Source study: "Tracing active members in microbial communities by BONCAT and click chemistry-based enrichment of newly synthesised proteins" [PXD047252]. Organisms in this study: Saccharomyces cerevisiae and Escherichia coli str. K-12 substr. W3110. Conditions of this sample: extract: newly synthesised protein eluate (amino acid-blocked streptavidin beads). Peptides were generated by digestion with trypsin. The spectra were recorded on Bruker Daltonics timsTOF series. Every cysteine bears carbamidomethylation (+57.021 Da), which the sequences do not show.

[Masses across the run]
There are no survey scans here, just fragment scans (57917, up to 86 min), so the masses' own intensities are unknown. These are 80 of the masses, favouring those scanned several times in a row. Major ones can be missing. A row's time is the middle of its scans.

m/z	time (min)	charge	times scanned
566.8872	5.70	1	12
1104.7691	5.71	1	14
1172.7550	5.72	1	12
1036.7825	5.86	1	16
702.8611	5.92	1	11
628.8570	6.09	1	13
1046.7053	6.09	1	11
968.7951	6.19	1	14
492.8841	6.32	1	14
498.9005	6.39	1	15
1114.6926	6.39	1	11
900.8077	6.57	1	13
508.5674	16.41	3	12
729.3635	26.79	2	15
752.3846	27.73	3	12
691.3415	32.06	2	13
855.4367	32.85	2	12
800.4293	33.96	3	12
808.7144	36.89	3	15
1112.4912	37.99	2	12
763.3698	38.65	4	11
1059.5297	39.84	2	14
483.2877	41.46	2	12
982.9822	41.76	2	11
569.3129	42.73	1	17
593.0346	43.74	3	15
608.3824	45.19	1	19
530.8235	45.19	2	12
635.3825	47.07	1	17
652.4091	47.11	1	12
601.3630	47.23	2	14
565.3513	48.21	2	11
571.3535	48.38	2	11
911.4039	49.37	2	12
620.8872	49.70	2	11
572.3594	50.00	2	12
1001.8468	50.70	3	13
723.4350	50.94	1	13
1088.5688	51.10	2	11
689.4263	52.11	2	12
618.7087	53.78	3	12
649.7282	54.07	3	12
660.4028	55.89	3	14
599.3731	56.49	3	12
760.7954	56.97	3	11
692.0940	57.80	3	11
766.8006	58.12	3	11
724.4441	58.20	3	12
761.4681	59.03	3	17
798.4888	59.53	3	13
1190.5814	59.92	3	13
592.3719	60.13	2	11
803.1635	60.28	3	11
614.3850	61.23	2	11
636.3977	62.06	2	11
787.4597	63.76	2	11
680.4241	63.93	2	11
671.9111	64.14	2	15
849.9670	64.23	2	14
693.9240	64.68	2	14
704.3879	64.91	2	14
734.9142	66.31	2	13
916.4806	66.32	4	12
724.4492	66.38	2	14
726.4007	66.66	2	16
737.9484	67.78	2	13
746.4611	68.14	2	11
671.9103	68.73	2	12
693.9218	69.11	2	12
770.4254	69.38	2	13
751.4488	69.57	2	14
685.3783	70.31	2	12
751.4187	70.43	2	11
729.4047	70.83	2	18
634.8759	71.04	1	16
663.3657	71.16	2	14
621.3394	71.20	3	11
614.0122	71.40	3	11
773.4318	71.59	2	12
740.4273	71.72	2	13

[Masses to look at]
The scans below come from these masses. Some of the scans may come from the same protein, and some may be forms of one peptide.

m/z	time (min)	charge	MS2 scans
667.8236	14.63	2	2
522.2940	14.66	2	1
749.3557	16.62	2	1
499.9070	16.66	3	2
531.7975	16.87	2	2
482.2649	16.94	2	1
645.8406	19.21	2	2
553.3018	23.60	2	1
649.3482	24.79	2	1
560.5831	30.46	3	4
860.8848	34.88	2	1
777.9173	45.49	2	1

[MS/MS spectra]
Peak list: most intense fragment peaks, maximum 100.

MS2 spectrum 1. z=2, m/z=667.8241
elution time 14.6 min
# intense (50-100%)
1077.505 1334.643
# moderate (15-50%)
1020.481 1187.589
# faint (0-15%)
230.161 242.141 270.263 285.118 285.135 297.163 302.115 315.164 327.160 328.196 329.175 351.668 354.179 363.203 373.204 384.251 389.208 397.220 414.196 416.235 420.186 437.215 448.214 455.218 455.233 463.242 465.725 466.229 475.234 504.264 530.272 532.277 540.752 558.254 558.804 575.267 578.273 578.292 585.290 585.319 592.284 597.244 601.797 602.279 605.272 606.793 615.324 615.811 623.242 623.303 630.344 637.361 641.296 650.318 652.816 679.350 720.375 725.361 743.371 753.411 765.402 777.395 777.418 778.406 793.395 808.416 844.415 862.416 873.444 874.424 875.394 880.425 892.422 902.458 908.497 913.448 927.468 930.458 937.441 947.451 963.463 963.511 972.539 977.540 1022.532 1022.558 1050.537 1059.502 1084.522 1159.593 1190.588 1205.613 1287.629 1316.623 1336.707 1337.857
Assigned peaks: 285.118 = y2 | 455.218 = y4 | 592.284 = y5 | 720.375 = y6 | 777.395 = y7 | 389.208 = y7^2+ | 892.422 = y8 | 963.463 = y9 | 1020.481 = y10 | 1077.505 = y11 | 1190.588 = y12 | 315.164 = b4 | 558.254 = b7 | 743.371 = b9 | 880.425 = b10 | 937.441 = b11 | 1050.537 = b12 | 1187.589 = b13 | 437.215 = y4-18 | 874.424 = y8-18 | 875.394 = y8-17 | 1059.502 = y11-18 | 354.179 = b5-18 | 725.361 = b9-18 | 862.416 = b10-18 | 585.290 = b13-18^2+ | 1022.532 = a12 | 1159.593 = a13 | 1334.643 = p
Best candidate: SGIGGADGKHGLHE
Reliability: confident

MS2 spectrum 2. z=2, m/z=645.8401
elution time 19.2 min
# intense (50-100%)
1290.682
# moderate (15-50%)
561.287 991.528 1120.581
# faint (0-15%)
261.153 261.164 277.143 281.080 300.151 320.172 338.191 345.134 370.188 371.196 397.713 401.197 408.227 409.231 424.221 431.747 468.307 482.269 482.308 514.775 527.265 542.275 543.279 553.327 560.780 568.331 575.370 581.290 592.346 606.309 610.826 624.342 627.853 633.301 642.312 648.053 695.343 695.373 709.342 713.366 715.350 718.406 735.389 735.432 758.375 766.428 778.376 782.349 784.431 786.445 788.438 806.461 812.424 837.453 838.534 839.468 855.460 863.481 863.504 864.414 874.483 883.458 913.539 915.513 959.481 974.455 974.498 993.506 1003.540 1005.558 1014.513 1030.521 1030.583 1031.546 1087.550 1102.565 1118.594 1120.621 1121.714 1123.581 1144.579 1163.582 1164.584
Assigned peaks: 261.153 = y3 | 408.227 = y4 | 431.747 = y9^2+ | 991.528 = y10 | 1120.581 = y11 | 560.780 = y11^2+ | 300.151 = b3 | 713.366 = b7 | 812.424 = b8 | 883.458 = b9 | 1030.521 = b10 | 1087.550 = b11 | 1144.579 = b12 | 788.438 = y8-17 | 974.498 = y10-17 | 1102.565 = y11-18 | 695.343 = b7-18 | 397.713 = b8-18^2+ | 784.431 = a8 | 855.460 = a9 | 1290.682 = p
Best candidate: AVEEGARVAFGGK
Reliability: confident

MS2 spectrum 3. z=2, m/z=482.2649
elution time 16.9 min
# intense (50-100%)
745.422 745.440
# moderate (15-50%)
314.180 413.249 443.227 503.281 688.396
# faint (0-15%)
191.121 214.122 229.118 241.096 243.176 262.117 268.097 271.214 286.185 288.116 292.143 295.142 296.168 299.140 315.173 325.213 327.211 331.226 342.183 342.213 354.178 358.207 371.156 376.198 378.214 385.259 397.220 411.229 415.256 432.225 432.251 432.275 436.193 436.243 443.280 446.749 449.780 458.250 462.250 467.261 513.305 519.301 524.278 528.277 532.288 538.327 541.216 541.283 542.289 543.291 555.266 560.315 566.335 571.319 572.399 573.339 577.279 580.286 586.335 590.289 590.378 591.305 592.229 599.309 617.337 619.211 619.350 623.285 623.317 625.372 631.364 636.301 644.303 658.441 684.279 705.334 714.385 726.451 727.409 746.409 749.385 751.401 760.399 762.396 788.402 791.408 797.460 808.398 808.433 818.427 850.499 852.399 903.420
Assigned peaks: 432.251 = y4 | 503.281 = y5 | 688.396 = y7 | 745.422 = y8 | 446.749 = y9^2+ | 532.288 = b6 | 631.364 = b7 | 760.399 = b8 | 727.409 = y8-18 | 191.121 = a2 | 262.117 = int(FGG) | 314.180 = int(GGKA)
Best candidate: AFGGKAVEGK
Reliability: confident

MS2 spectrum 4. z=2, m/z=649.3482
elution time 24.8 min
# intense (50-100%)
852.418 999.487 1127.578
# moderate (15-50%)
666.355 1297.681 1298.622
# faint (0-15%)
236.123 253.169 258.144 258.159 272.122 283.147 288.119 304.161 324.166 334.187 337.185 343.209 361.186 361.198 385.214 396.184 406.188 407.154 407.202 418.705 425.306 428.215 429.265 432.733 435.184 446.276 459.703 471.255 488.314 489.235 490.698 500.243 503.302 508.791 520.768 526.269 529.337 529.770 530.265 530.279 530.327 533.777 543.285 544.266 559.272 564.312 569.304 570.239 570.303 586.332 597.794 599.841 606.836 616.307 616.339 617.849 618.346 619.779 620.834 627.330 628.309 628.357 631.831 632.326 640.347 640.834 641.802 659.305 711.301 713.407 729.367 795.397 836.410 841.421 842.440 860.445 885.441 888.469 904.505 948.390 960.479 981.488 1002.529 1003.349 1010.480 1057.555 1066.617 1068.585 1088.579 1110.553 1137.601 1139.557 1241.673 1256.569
Assigned peaks: 666.355 = y5 | 795.397 = y6 | 852.418 = y7 | 999.487 = y8 | 500.243 = y8^2+ | 1127.578 = y9 | 620.834 = y10^2+ | 446.276 = b4 | 503.302 = b5 | 385.214 = y3-17 | 1110.553 = y9-17 | 640.347 = p-18^2+ | 640.834 = p-17^2+ | 1297.681 = p | 288.119 = int(GET) | 435.184 = int(FGET)
Best candidate: GLKFGETYINR
Reliability: confident
Likely co-fragmented peptide: APAPEYVPEAPR (2+, m/z 648.83): 337.185 = b4 | 343.209 = y3 | 569.304 = y5 | 960.479 = y8

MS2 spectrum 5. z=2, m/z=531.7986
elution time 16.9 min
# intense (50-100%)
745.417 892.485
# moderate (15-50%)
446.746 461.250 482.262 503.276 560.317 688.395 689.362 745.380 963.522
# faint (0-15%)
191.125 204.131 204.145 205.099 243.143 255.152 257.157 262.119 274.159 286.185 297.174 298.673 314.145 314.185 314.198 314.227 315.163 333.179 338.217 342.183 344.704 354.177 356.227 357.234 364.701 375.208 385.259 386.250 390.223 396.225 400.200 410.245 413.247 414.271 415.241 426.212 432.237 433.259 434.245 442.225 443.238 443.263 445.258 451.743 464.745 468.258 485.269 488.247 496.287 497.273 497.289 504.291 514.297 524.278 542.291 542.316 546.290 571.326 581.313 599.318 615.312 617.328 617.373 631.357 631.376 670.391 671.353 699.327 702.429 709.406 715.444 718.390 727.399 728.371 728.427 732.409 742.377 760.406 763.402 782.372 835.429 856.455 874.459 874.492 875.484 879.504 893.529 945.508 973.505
Compared with scan 3, this peptide measures about 99.07 Da heavier. Recurring here: that scan's y5, y7, y8 and y9^2+. Shifted by that mass: that scan's b6 to 631.357 (b7 here).
Assigned peaks: 204.131 = y2 | 333.179 = y3 | 432.237 = y4 | 503.276 = y5 | 631.376 = y6 | 688.395 = y7 | 344.704 = y7^2+ | 745.417 = y8 | 892.485 = y9 | 446.746 = y9^2+ | 963.522 = y10 | 482.262 = y10^2+ | 375.208 = b4 | 560.317 = b6 | 631.357 = b7 | 315.163 = y3-18 | 485.269 = y5-18 | 243.143 = y5-18^2+ | 670.391 = y7-18 | 727.399 = y8-18 | 364.701 = y8-17^2+ | 874.492 = y9-18 | 945.508 = y10-18 | 542.316 = b6-18 | 257.157 = int(GKA) | 262.119 = int(FGG) | 356.227 = int(GKAV)
Best candidate: VAFGGKAVEGK
Reliability: confident

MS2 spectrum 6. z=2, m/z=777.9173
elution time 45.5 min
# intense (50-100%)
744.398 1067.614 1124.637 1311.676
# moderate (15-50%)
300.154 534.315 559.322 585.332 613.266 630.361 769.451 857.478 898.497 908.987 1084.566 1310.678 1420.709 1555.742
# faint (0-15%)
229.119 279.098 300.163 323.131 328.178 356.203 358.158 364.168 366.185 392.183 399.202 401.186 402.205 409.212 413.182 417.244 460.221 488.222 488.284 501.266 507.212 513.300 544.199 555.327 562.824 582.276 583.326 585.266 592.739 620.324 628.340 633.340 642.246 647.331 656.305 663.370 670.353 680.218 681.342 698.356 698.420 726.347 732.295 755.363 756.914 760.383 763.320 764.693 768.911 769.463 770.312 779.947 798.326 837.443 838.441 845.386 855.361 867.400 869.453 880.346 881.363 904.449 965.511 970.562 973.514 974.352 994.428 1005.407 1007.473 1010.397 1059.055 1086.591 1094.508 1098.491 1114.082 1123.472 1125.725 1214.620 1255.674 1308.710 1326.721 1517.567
Assigned peaks: 417.244 = y3 | 488.284 = y4 | 559.322 = y5 | 630.361 = y6 | 744.398 = y7 | 857.478 = y8 | 970.562 = y9 | 1067.614 = y10 | 534.315 = y10^2+ | 1124.637 = y11 | 562.824 = y11^2+ | 1255.674 = y12 | 628.340 = y12^2+ | 1326.721 = y13 | 229.119 = b2 | 300.154 = b3 | 488.222 = b5 | 585.266 = b6 | 698.356 = b7 | 1308.710 = y13-18 | 413.182 = b4-18 | 460.221 = a5 | 670.353 = a7 | 768.911 = p-18^2+ | 399.202 = int(MGPL)
Best candidate: DIAMGPLINAAALER
Reliability: confident

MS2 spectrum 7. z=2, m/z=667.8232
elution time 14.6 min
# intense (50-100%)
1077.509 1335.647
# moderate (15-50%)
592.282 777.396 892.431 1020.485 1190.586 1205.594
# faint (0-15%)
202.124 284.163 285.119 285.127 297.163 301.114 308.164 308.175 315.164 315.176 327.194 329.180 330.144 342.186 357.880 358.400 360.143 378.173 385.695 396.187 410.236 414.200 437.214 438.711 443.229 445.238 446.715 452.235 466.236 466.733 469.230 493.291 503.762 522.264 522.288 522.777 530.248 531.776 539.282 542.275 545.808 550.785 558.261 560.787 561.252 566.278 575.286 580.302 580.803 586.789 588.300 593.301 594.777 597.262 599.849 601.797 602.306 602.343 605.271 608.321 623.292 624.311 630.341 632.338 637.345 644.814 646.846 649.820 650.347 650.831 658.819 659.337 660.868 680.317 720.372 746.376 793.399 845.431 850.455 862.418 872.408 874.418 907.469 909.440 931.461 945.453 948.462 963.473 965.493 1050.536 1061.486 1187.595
The same precursor as scan 1 and at about the same time. The peaks in common include that scan's y5, y6, y7, y8, y9, y10, y11 and y12.
Assigned peaks: 285.119 = y2 | 592.282 = y5 | 720.372 = y6 | 777.396 = y7 | 892.431 = y8 | 446.715 = y8^2+ | 963.473 = y9 | 1020.485 = y10 | 1077.509 = y11 | 1190.586 = y12 | 624.311 = y13^2+ | 315.164 = b4 | 443.229 = b6 | 558.261 = b7 | 469.230 = b11^2+ | 1050.536 = b12 | 1187.595 = b13 | 437.214 = y4-18 | 874.418 = y8-18 | 945.453 = y9-18 | 530.248 = y11-18^2+ | 586.789 = y12-18^2+ | 597.262 = b8-18 | 862.418 = b10-18 | 658.819 = p-18^2+ | 301.114 = int(GGAD) | 308.175 = int(HGL)
Best candidate: SGIGGADGKHGLHE
Reliability: confident

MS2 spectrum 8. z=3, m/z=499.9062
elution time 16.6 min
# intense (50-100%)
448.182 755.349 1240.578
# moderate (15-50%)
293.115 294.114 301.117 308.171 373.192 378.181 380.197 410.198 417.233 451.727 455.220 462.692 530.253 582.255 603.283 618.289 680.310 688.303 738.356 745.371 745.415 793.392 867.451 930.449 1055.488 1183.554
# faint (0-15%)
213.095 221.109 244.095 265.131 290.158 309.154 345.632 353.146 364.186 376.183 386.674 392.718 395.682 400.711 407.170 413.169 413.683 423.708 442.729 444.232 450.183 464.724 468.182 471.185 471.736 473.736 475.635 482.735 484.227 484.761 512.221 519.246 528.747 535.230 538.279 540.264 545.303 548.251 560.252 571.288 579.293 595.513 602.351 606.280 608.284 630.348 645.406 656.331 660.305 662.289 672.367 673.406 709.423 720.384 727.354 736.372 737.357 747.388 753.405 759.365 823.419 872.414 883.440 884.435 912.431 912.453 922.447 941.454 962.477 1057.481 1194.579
Against scan 1, the neutral mass is about 163.06 Da heavier. Moved by the same mass: that scan's y2 to 448.182 (y3 here), y4 to 618.289 (y5 here), y5 to 755.349 (y6 here), y6 to 883.440 (y7 here), y8 to 1055.488 (y9 here).
Assigned peaks: 448.182 = y3 | 618.289 = y5 | 755.349 = y6 | 378.181 = y6^2+ | 883.440 = y7 | 1055.488 = y9 | 1183.554 = y11 | 1240.578 = y12 | 293.115 = y2-18 | 922.447 = y8-18 | 519.246 = y9-18^2+ | 244.095 = int(GAD) | 301.117 = int(GGAD) | 308.171 = int(HGL) | 380.197 = int(LHE)
Best candidate: SGIGGADGKHGLHEY
Reliability: confident

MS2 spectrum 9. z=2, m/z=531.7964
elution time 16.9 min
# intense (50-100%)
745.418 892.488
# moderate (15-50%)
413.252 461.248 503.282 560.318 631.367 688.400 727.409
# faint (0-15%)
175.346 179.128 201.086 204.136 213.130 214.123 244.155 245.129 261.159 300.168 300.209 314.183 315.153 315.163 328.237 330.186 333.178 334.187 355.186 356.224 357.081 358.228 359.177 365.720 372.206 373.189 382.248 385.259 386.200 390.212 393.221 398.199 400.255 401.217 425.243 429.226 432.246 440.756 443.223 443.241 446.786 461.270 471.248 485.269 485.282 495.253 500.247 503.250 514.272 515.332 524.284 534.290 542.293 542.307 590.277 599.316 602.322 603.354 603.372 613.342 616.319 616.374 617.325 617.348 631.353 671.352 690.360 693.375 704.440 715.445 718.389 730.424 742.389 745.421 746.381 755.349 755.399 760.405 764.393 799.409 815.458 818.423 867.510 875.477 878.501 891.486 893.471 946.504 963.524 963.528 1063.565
The same precursor as scan 5 and at about the same time. The peaks in common include scan 5's y2, y3, y4, y5, y7, y8, y9 and y10.
Assigned peaks: 204.136 = y2 | 333.178 = y3 | 432.246 = y4 | 503.282 = y5 | 688.400 = y7 | 745.421 = y8 | 892.488 = y9 | 963.524 = y10 | 560.318 = b6 | 631.353 = b7 | 730.424 = b8 | 365.720 = b8^2+ | 315.163 = y3-18 | 485.269 = y5-18 | 727.409 = y8-18 | 946.504 = y10-17 | 300.168 = b3-18 | 542.307 = b6-18 | 613.342 = b7-18 | 314.183 = int(GGKA) | 390.212 = int(FGGK)
Best candidate: VAFGGKAVEGK
Reliability: confident

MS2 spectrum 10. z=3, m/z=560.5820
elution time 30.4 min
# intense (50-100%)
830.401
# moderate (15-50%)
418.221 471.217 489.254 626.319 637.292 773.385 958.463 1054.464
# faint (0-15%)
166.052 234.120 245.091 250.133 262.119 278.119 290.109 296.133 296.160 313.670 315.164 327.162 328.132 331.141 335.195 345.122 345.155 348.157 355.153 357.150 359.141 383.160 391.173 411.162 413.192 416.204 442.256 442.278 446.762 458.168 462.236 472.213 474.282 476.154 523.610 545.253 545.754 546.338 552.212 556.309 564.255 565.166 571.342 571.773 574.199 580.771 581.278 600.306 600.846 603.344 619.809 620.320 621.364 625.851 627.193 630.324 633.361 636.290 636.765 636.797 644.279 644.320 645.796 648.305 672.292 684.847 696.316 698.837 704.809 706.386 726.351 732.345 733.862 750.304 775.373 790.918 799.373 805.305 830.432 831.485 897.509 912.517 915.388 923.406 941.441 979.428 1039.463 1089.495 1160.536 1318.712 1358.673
Assigned peaks: 418.221 = y3 | 489.254 = y4 | 626.319 = y5 | 773.385 = y6 | 830.401 = y7 | 958.463 = y8 | 1089.495 = y9 | 545.253 = y9^2+ | 1160.536 = y10 | 580.771 = y10^2+ | 941.441 = y8-17 | 471.217 = y8-17^2+ | 636.290 = y11-18^2+ | 331.141 = int(AMQ) | 348.157 = int(FEA) | 413.192 = int(GFHA) | 545.754 = y9^2+ 13C | 636.797 = y11-18^2+ 13C
Best candidate: ENFEAMQGFHAGWR
Reliability: confident

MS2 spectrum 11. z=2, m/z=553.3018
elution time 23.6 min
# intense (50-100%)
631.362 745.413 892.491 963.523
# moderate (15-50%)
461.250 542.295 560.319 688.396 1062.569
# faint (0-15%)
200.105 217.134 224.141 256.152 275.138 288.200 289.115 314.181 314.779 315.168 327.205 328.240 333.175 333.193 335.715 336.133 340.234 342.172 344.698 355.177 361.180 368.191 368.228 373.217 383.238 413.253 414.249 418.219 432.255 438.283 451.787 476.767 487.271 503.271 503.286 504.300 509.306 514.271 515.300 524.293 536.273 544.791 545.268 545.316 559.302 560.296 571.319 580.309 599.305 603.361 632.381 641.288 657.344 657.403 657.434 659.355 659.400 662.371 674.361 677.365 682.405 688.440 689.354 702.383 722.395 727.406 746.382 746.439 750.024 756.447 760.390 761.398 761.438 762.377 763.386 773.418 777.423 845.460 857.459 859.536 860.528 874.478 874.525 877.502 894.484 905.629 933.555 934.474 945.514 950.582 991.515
Compared with scan 5, this peptide measures about 43.01 Da heavier. Shared peaks include scan 5's y3, y5, y7, y7^2+, y8, y9 and y10. Shifted by that mass: that scan's b7 to 674.361.
Assigned peaks: 333.175 = y3 | 503.286 = y5 | 688.396 = y7 | 344.698 = y7^2+ | 745.413 = y8 | 373.217 = y8^2+ | 892.491 = y9 | 963.523 = y10 | 674.361 = b7 | 773.418 = b8 | 315.168 = y3-18 | 727.406 = y8-18 | 874.478 = y9-18 | 945.514 = y10-18 | 657.344 = b7-17 | 333.193 = a3 | 544.791 = p-17^2+ | 314.181 = int(GGKA)
Best candidate: (carb)-VAFGGKAVEGK
Reliability: fairly confident

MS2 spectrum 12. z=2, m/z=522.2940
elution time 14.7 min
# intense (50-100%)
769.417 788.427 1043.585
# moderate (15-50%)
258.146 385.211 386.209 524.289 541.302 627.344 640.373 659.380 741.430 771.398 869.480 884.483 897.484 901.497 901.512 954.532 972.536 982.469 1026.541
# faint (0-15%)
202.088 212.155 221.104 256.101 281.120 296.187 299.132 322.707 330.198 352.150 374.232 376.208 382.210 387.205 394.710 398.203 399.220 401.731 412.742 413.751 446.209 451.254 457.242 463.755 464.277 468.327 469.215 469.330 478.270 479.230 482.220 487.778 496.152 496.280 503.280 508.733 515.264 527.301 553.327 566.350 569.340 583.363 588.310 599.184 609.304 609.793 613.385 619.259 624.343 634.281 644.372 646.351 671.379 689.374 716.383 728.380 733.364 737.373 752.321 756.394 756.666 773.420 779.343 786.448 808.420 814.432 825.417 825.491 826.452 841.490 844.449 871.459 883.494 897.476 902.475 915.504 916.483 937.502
Assigned peaks: 503.280 = y4 | 659.380 = y5 | 330.198 = y5^2+ | 788.427 = y6 | 394.710 = y6^2+ | 901.512 = y7 | 451.254 = y7^2+ | 972.536 = y8 | 385.211 = b4 | 541.302 = b5 | 640.373 = b6 | 769.417 = b7 | 897.476 = b8 | 258.146 = y2-17 | 386.209 = y3-18 | 771.398 = y6-17 | 883.494 = y7-18 | 884.483 = y7-17 | 954.532 = y8-18 | 478.270 = y8-17^2+ | 524.289 = b5-17 | 376.208 = b7-18^2+ | 869.480 = a8 | 1043.585 = p
Best candidate: AALERVEQK
Reliability: confident

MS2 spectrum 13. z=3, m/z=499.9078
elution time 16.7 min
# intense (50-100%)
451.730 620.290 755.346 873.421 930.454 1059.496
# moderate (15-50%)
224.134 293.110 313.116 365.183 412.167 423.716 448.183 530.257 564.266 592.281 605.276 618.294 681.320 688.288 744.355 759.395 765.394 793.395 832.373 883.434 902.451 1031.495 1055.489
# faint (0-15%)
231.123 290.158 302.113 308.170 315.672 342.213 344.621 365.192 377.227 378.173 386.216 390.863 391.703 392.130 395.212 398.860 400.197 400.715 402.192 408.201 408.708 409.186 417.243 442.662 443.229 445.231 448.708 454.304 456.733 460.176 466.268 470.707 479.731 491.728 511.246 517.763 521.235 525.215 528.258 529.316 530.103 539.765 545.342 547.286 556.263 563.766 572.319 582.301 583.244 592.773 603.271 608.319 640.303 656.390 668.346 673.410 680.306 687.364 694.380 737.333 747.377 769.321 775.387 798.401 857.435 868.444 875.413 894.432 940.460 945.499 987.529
Same precursor as scan 8 and at about the same time. The peaks in common include that scan's y3, y5, y6, y6^2+, y7 and y9.
Assigned peaks: 448.183 = y3 | 618.294 = y5 | 755.346 = y6 | 378.173 = y6^2+ | 883.434 = y7 | 940.460 = y8 | 1055.489 = y9 | 528.258 = y9^2+ | 563.766 = y10^2+ | 592.281 = y11^2+ | 443.229 = b6 | 293.110 = y2-18 | 737.333 = y6-18
Best candidate: SGIGGADGKHGLHEY
Reliability: confident

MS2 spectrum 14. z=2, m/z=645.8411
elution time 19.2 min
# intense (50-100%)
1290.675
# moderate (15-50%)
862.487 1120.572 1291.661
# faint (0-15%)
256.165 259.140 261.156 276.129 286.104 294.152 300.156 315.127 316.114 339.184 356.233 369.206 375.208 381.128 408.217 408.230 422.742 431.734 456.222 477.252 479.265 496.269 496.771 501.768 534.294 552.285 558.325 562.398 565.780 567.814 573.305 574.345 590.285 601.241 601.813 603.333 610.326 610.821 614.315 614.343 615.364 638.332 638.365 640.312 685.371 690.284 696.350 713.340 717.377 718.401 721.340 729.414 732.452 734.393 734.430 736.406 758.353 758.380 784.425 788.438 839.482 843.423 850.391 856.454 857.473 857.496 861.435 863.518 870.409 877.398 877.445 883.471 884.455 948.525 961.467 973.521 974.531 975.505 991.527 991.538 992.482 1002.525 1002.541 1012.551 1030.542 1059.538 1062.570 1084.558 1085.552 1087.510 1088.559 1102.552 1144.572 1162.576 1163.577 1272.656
Same precursor as scan 2 and at about the same time. The peaks in common include that scan's b3, b9, b10, b12, y3, y4, y10 and y11.
Assigned peaks: 261.156 = y3 | 408.230 = y4 | 479.265 = y5 | 734.430 = y7 | 862.487 = y9 | 991.527 = y10 | 496.269 = y10^2+ | 1120.572 = y11 | 610.326 = y12^2+ | 300.156 = b3 | 883.471 = b9 | 1030.542 = b10 | 1144.572 = b12 | 788.438 = y8-17 | 973.521 = y10-18 | 1102.552 = y11-18 | 552.285 = y11-17^2+ | 601.813 = y12-17^2+ | 1002.541 = a10 | 1290.675 = p | 316.114 = int(EEG) | 496.771 = y10^2+ 13C
Best candidate: AVEEGARVAFGGK
Reliability: confident

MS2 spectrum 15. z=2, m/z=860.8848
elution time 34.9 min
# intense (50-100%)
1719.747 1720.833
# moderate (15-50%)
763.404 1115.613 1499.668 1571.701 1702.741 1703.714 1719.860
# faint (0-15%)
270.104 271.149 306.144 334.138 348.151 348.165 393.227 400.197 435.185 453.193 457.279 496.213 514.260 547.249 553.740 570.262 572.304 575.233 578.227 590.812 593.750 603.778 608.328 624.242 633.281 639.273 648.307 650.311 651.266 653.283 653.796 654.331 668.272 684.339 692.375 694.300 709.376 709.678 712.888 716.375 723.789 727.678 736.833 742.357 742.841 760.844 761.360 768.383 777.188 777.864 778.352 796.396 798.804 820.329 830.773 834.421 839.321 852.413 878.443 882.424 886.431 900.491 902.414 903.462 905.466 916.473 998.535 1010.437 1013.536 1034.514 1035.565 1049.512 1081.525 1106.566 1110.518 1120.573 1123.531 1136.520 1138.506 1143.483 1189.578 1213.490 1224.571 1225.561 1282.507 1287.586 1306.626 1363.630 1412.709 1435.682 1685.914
Assigned peaks: 1010.437 = y8 | 1123.531 = y9 | 334.138 = b3 | 435.185 = b4 | 1110.518 = b9 | 1224.571 = b10 | 1571.701 = b13 | 553.740 = y9-17^2+ | 1499.668 = y12-17 | 778.352 = y13-18^2+ | 547.249 = b9-17^2+ | 603.778 = b10-18^2+ | 306.144 = a3
Best candidate: FGETYINRENFEAM
Reliability: leaning

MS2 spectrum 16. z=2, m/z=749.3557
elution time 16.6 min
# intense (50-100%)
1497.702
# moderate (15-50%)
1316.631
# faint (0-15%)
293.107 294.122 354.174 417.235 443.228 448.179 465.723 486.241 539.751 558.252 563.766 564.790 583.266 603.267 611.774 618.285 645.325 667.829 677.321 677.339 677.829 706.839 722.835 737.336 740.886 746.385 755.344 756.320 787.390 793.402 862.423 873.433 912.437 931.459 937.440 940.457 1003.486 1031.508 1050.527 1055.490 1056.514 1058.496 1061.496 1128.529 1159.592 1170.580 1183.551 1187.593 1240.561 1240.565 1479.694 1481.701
The same neutral mass as scan 8, in a different charge state and at about the same time. Shared peaks include scan 8's y3, y5, y6, y9, y11 and y12.
Assigned peaks: 448.179 = y3 | 618.285 = y5 | 755.344 = y6 | 940.457 = y8 | 1055.490 = y9 | 563.766 = y10^2+ | 1183.551 = y11 | 1240.565 = y12 | 677.339 = y13^2+ | 443.228 = b6 | 558.252 = b7 | 937.440 = b11 | 1050.527 = b12 | 1187.593 = b13 | 1316.631 = b14 | 293.107 = y2-18 | 737.336 = y6-18 | 583.266 = y11-18^2+ | 611.774 = y12-18^2+ | 354.174 = b5-18 | 862.423 = b10-18 | 1170.580 = b13-17 | 1159.592 = a13 | 1497.702 = p
Best candidate: SGIGGADGKHGLHEY
Reliability: confident

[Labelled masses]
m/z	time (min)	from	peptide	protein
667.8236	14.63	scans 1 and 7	SGIGGADGKHGLHE	aldA
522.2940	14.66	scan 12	AALERVEQK	aldA
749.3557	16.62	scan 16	SGIGGADGKHGLHEY	aldA
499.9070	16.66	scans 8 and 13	SGIGGADGKHGLHEY	aldA
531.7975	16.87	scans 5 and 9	VAFGGKAVEGK	aldA
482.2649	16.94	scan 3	AFGGKAVEGK	aldA
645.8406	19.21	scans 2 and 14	AVEEGARVAFGGK	aldA
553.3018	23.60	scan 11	(carb)-VAFGGKAVEGK	aldA
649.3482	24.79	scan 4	GLKFGETYINR	aldA
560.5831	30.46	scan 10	ENFEAMQGFHAGWR	aldA
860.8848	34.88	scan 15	FGETYINRENFEAM (uncertain)	aldA, if the peptide is right
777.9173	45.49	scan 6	DIAMGPLINAAALER	aldA

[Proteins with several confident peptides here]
- Scans 1, 2, 3, 4, 5, 6, 7, 8, 9, 10, 11, 12, 13, 14 and 16: 9 peptides of Lactaldehyde dehydrogenase (aldA, P25553). These scans cover residues 322-340, 344-361, 429-453 and 455-469 of its 479 residues. Scan 15 may belong here too.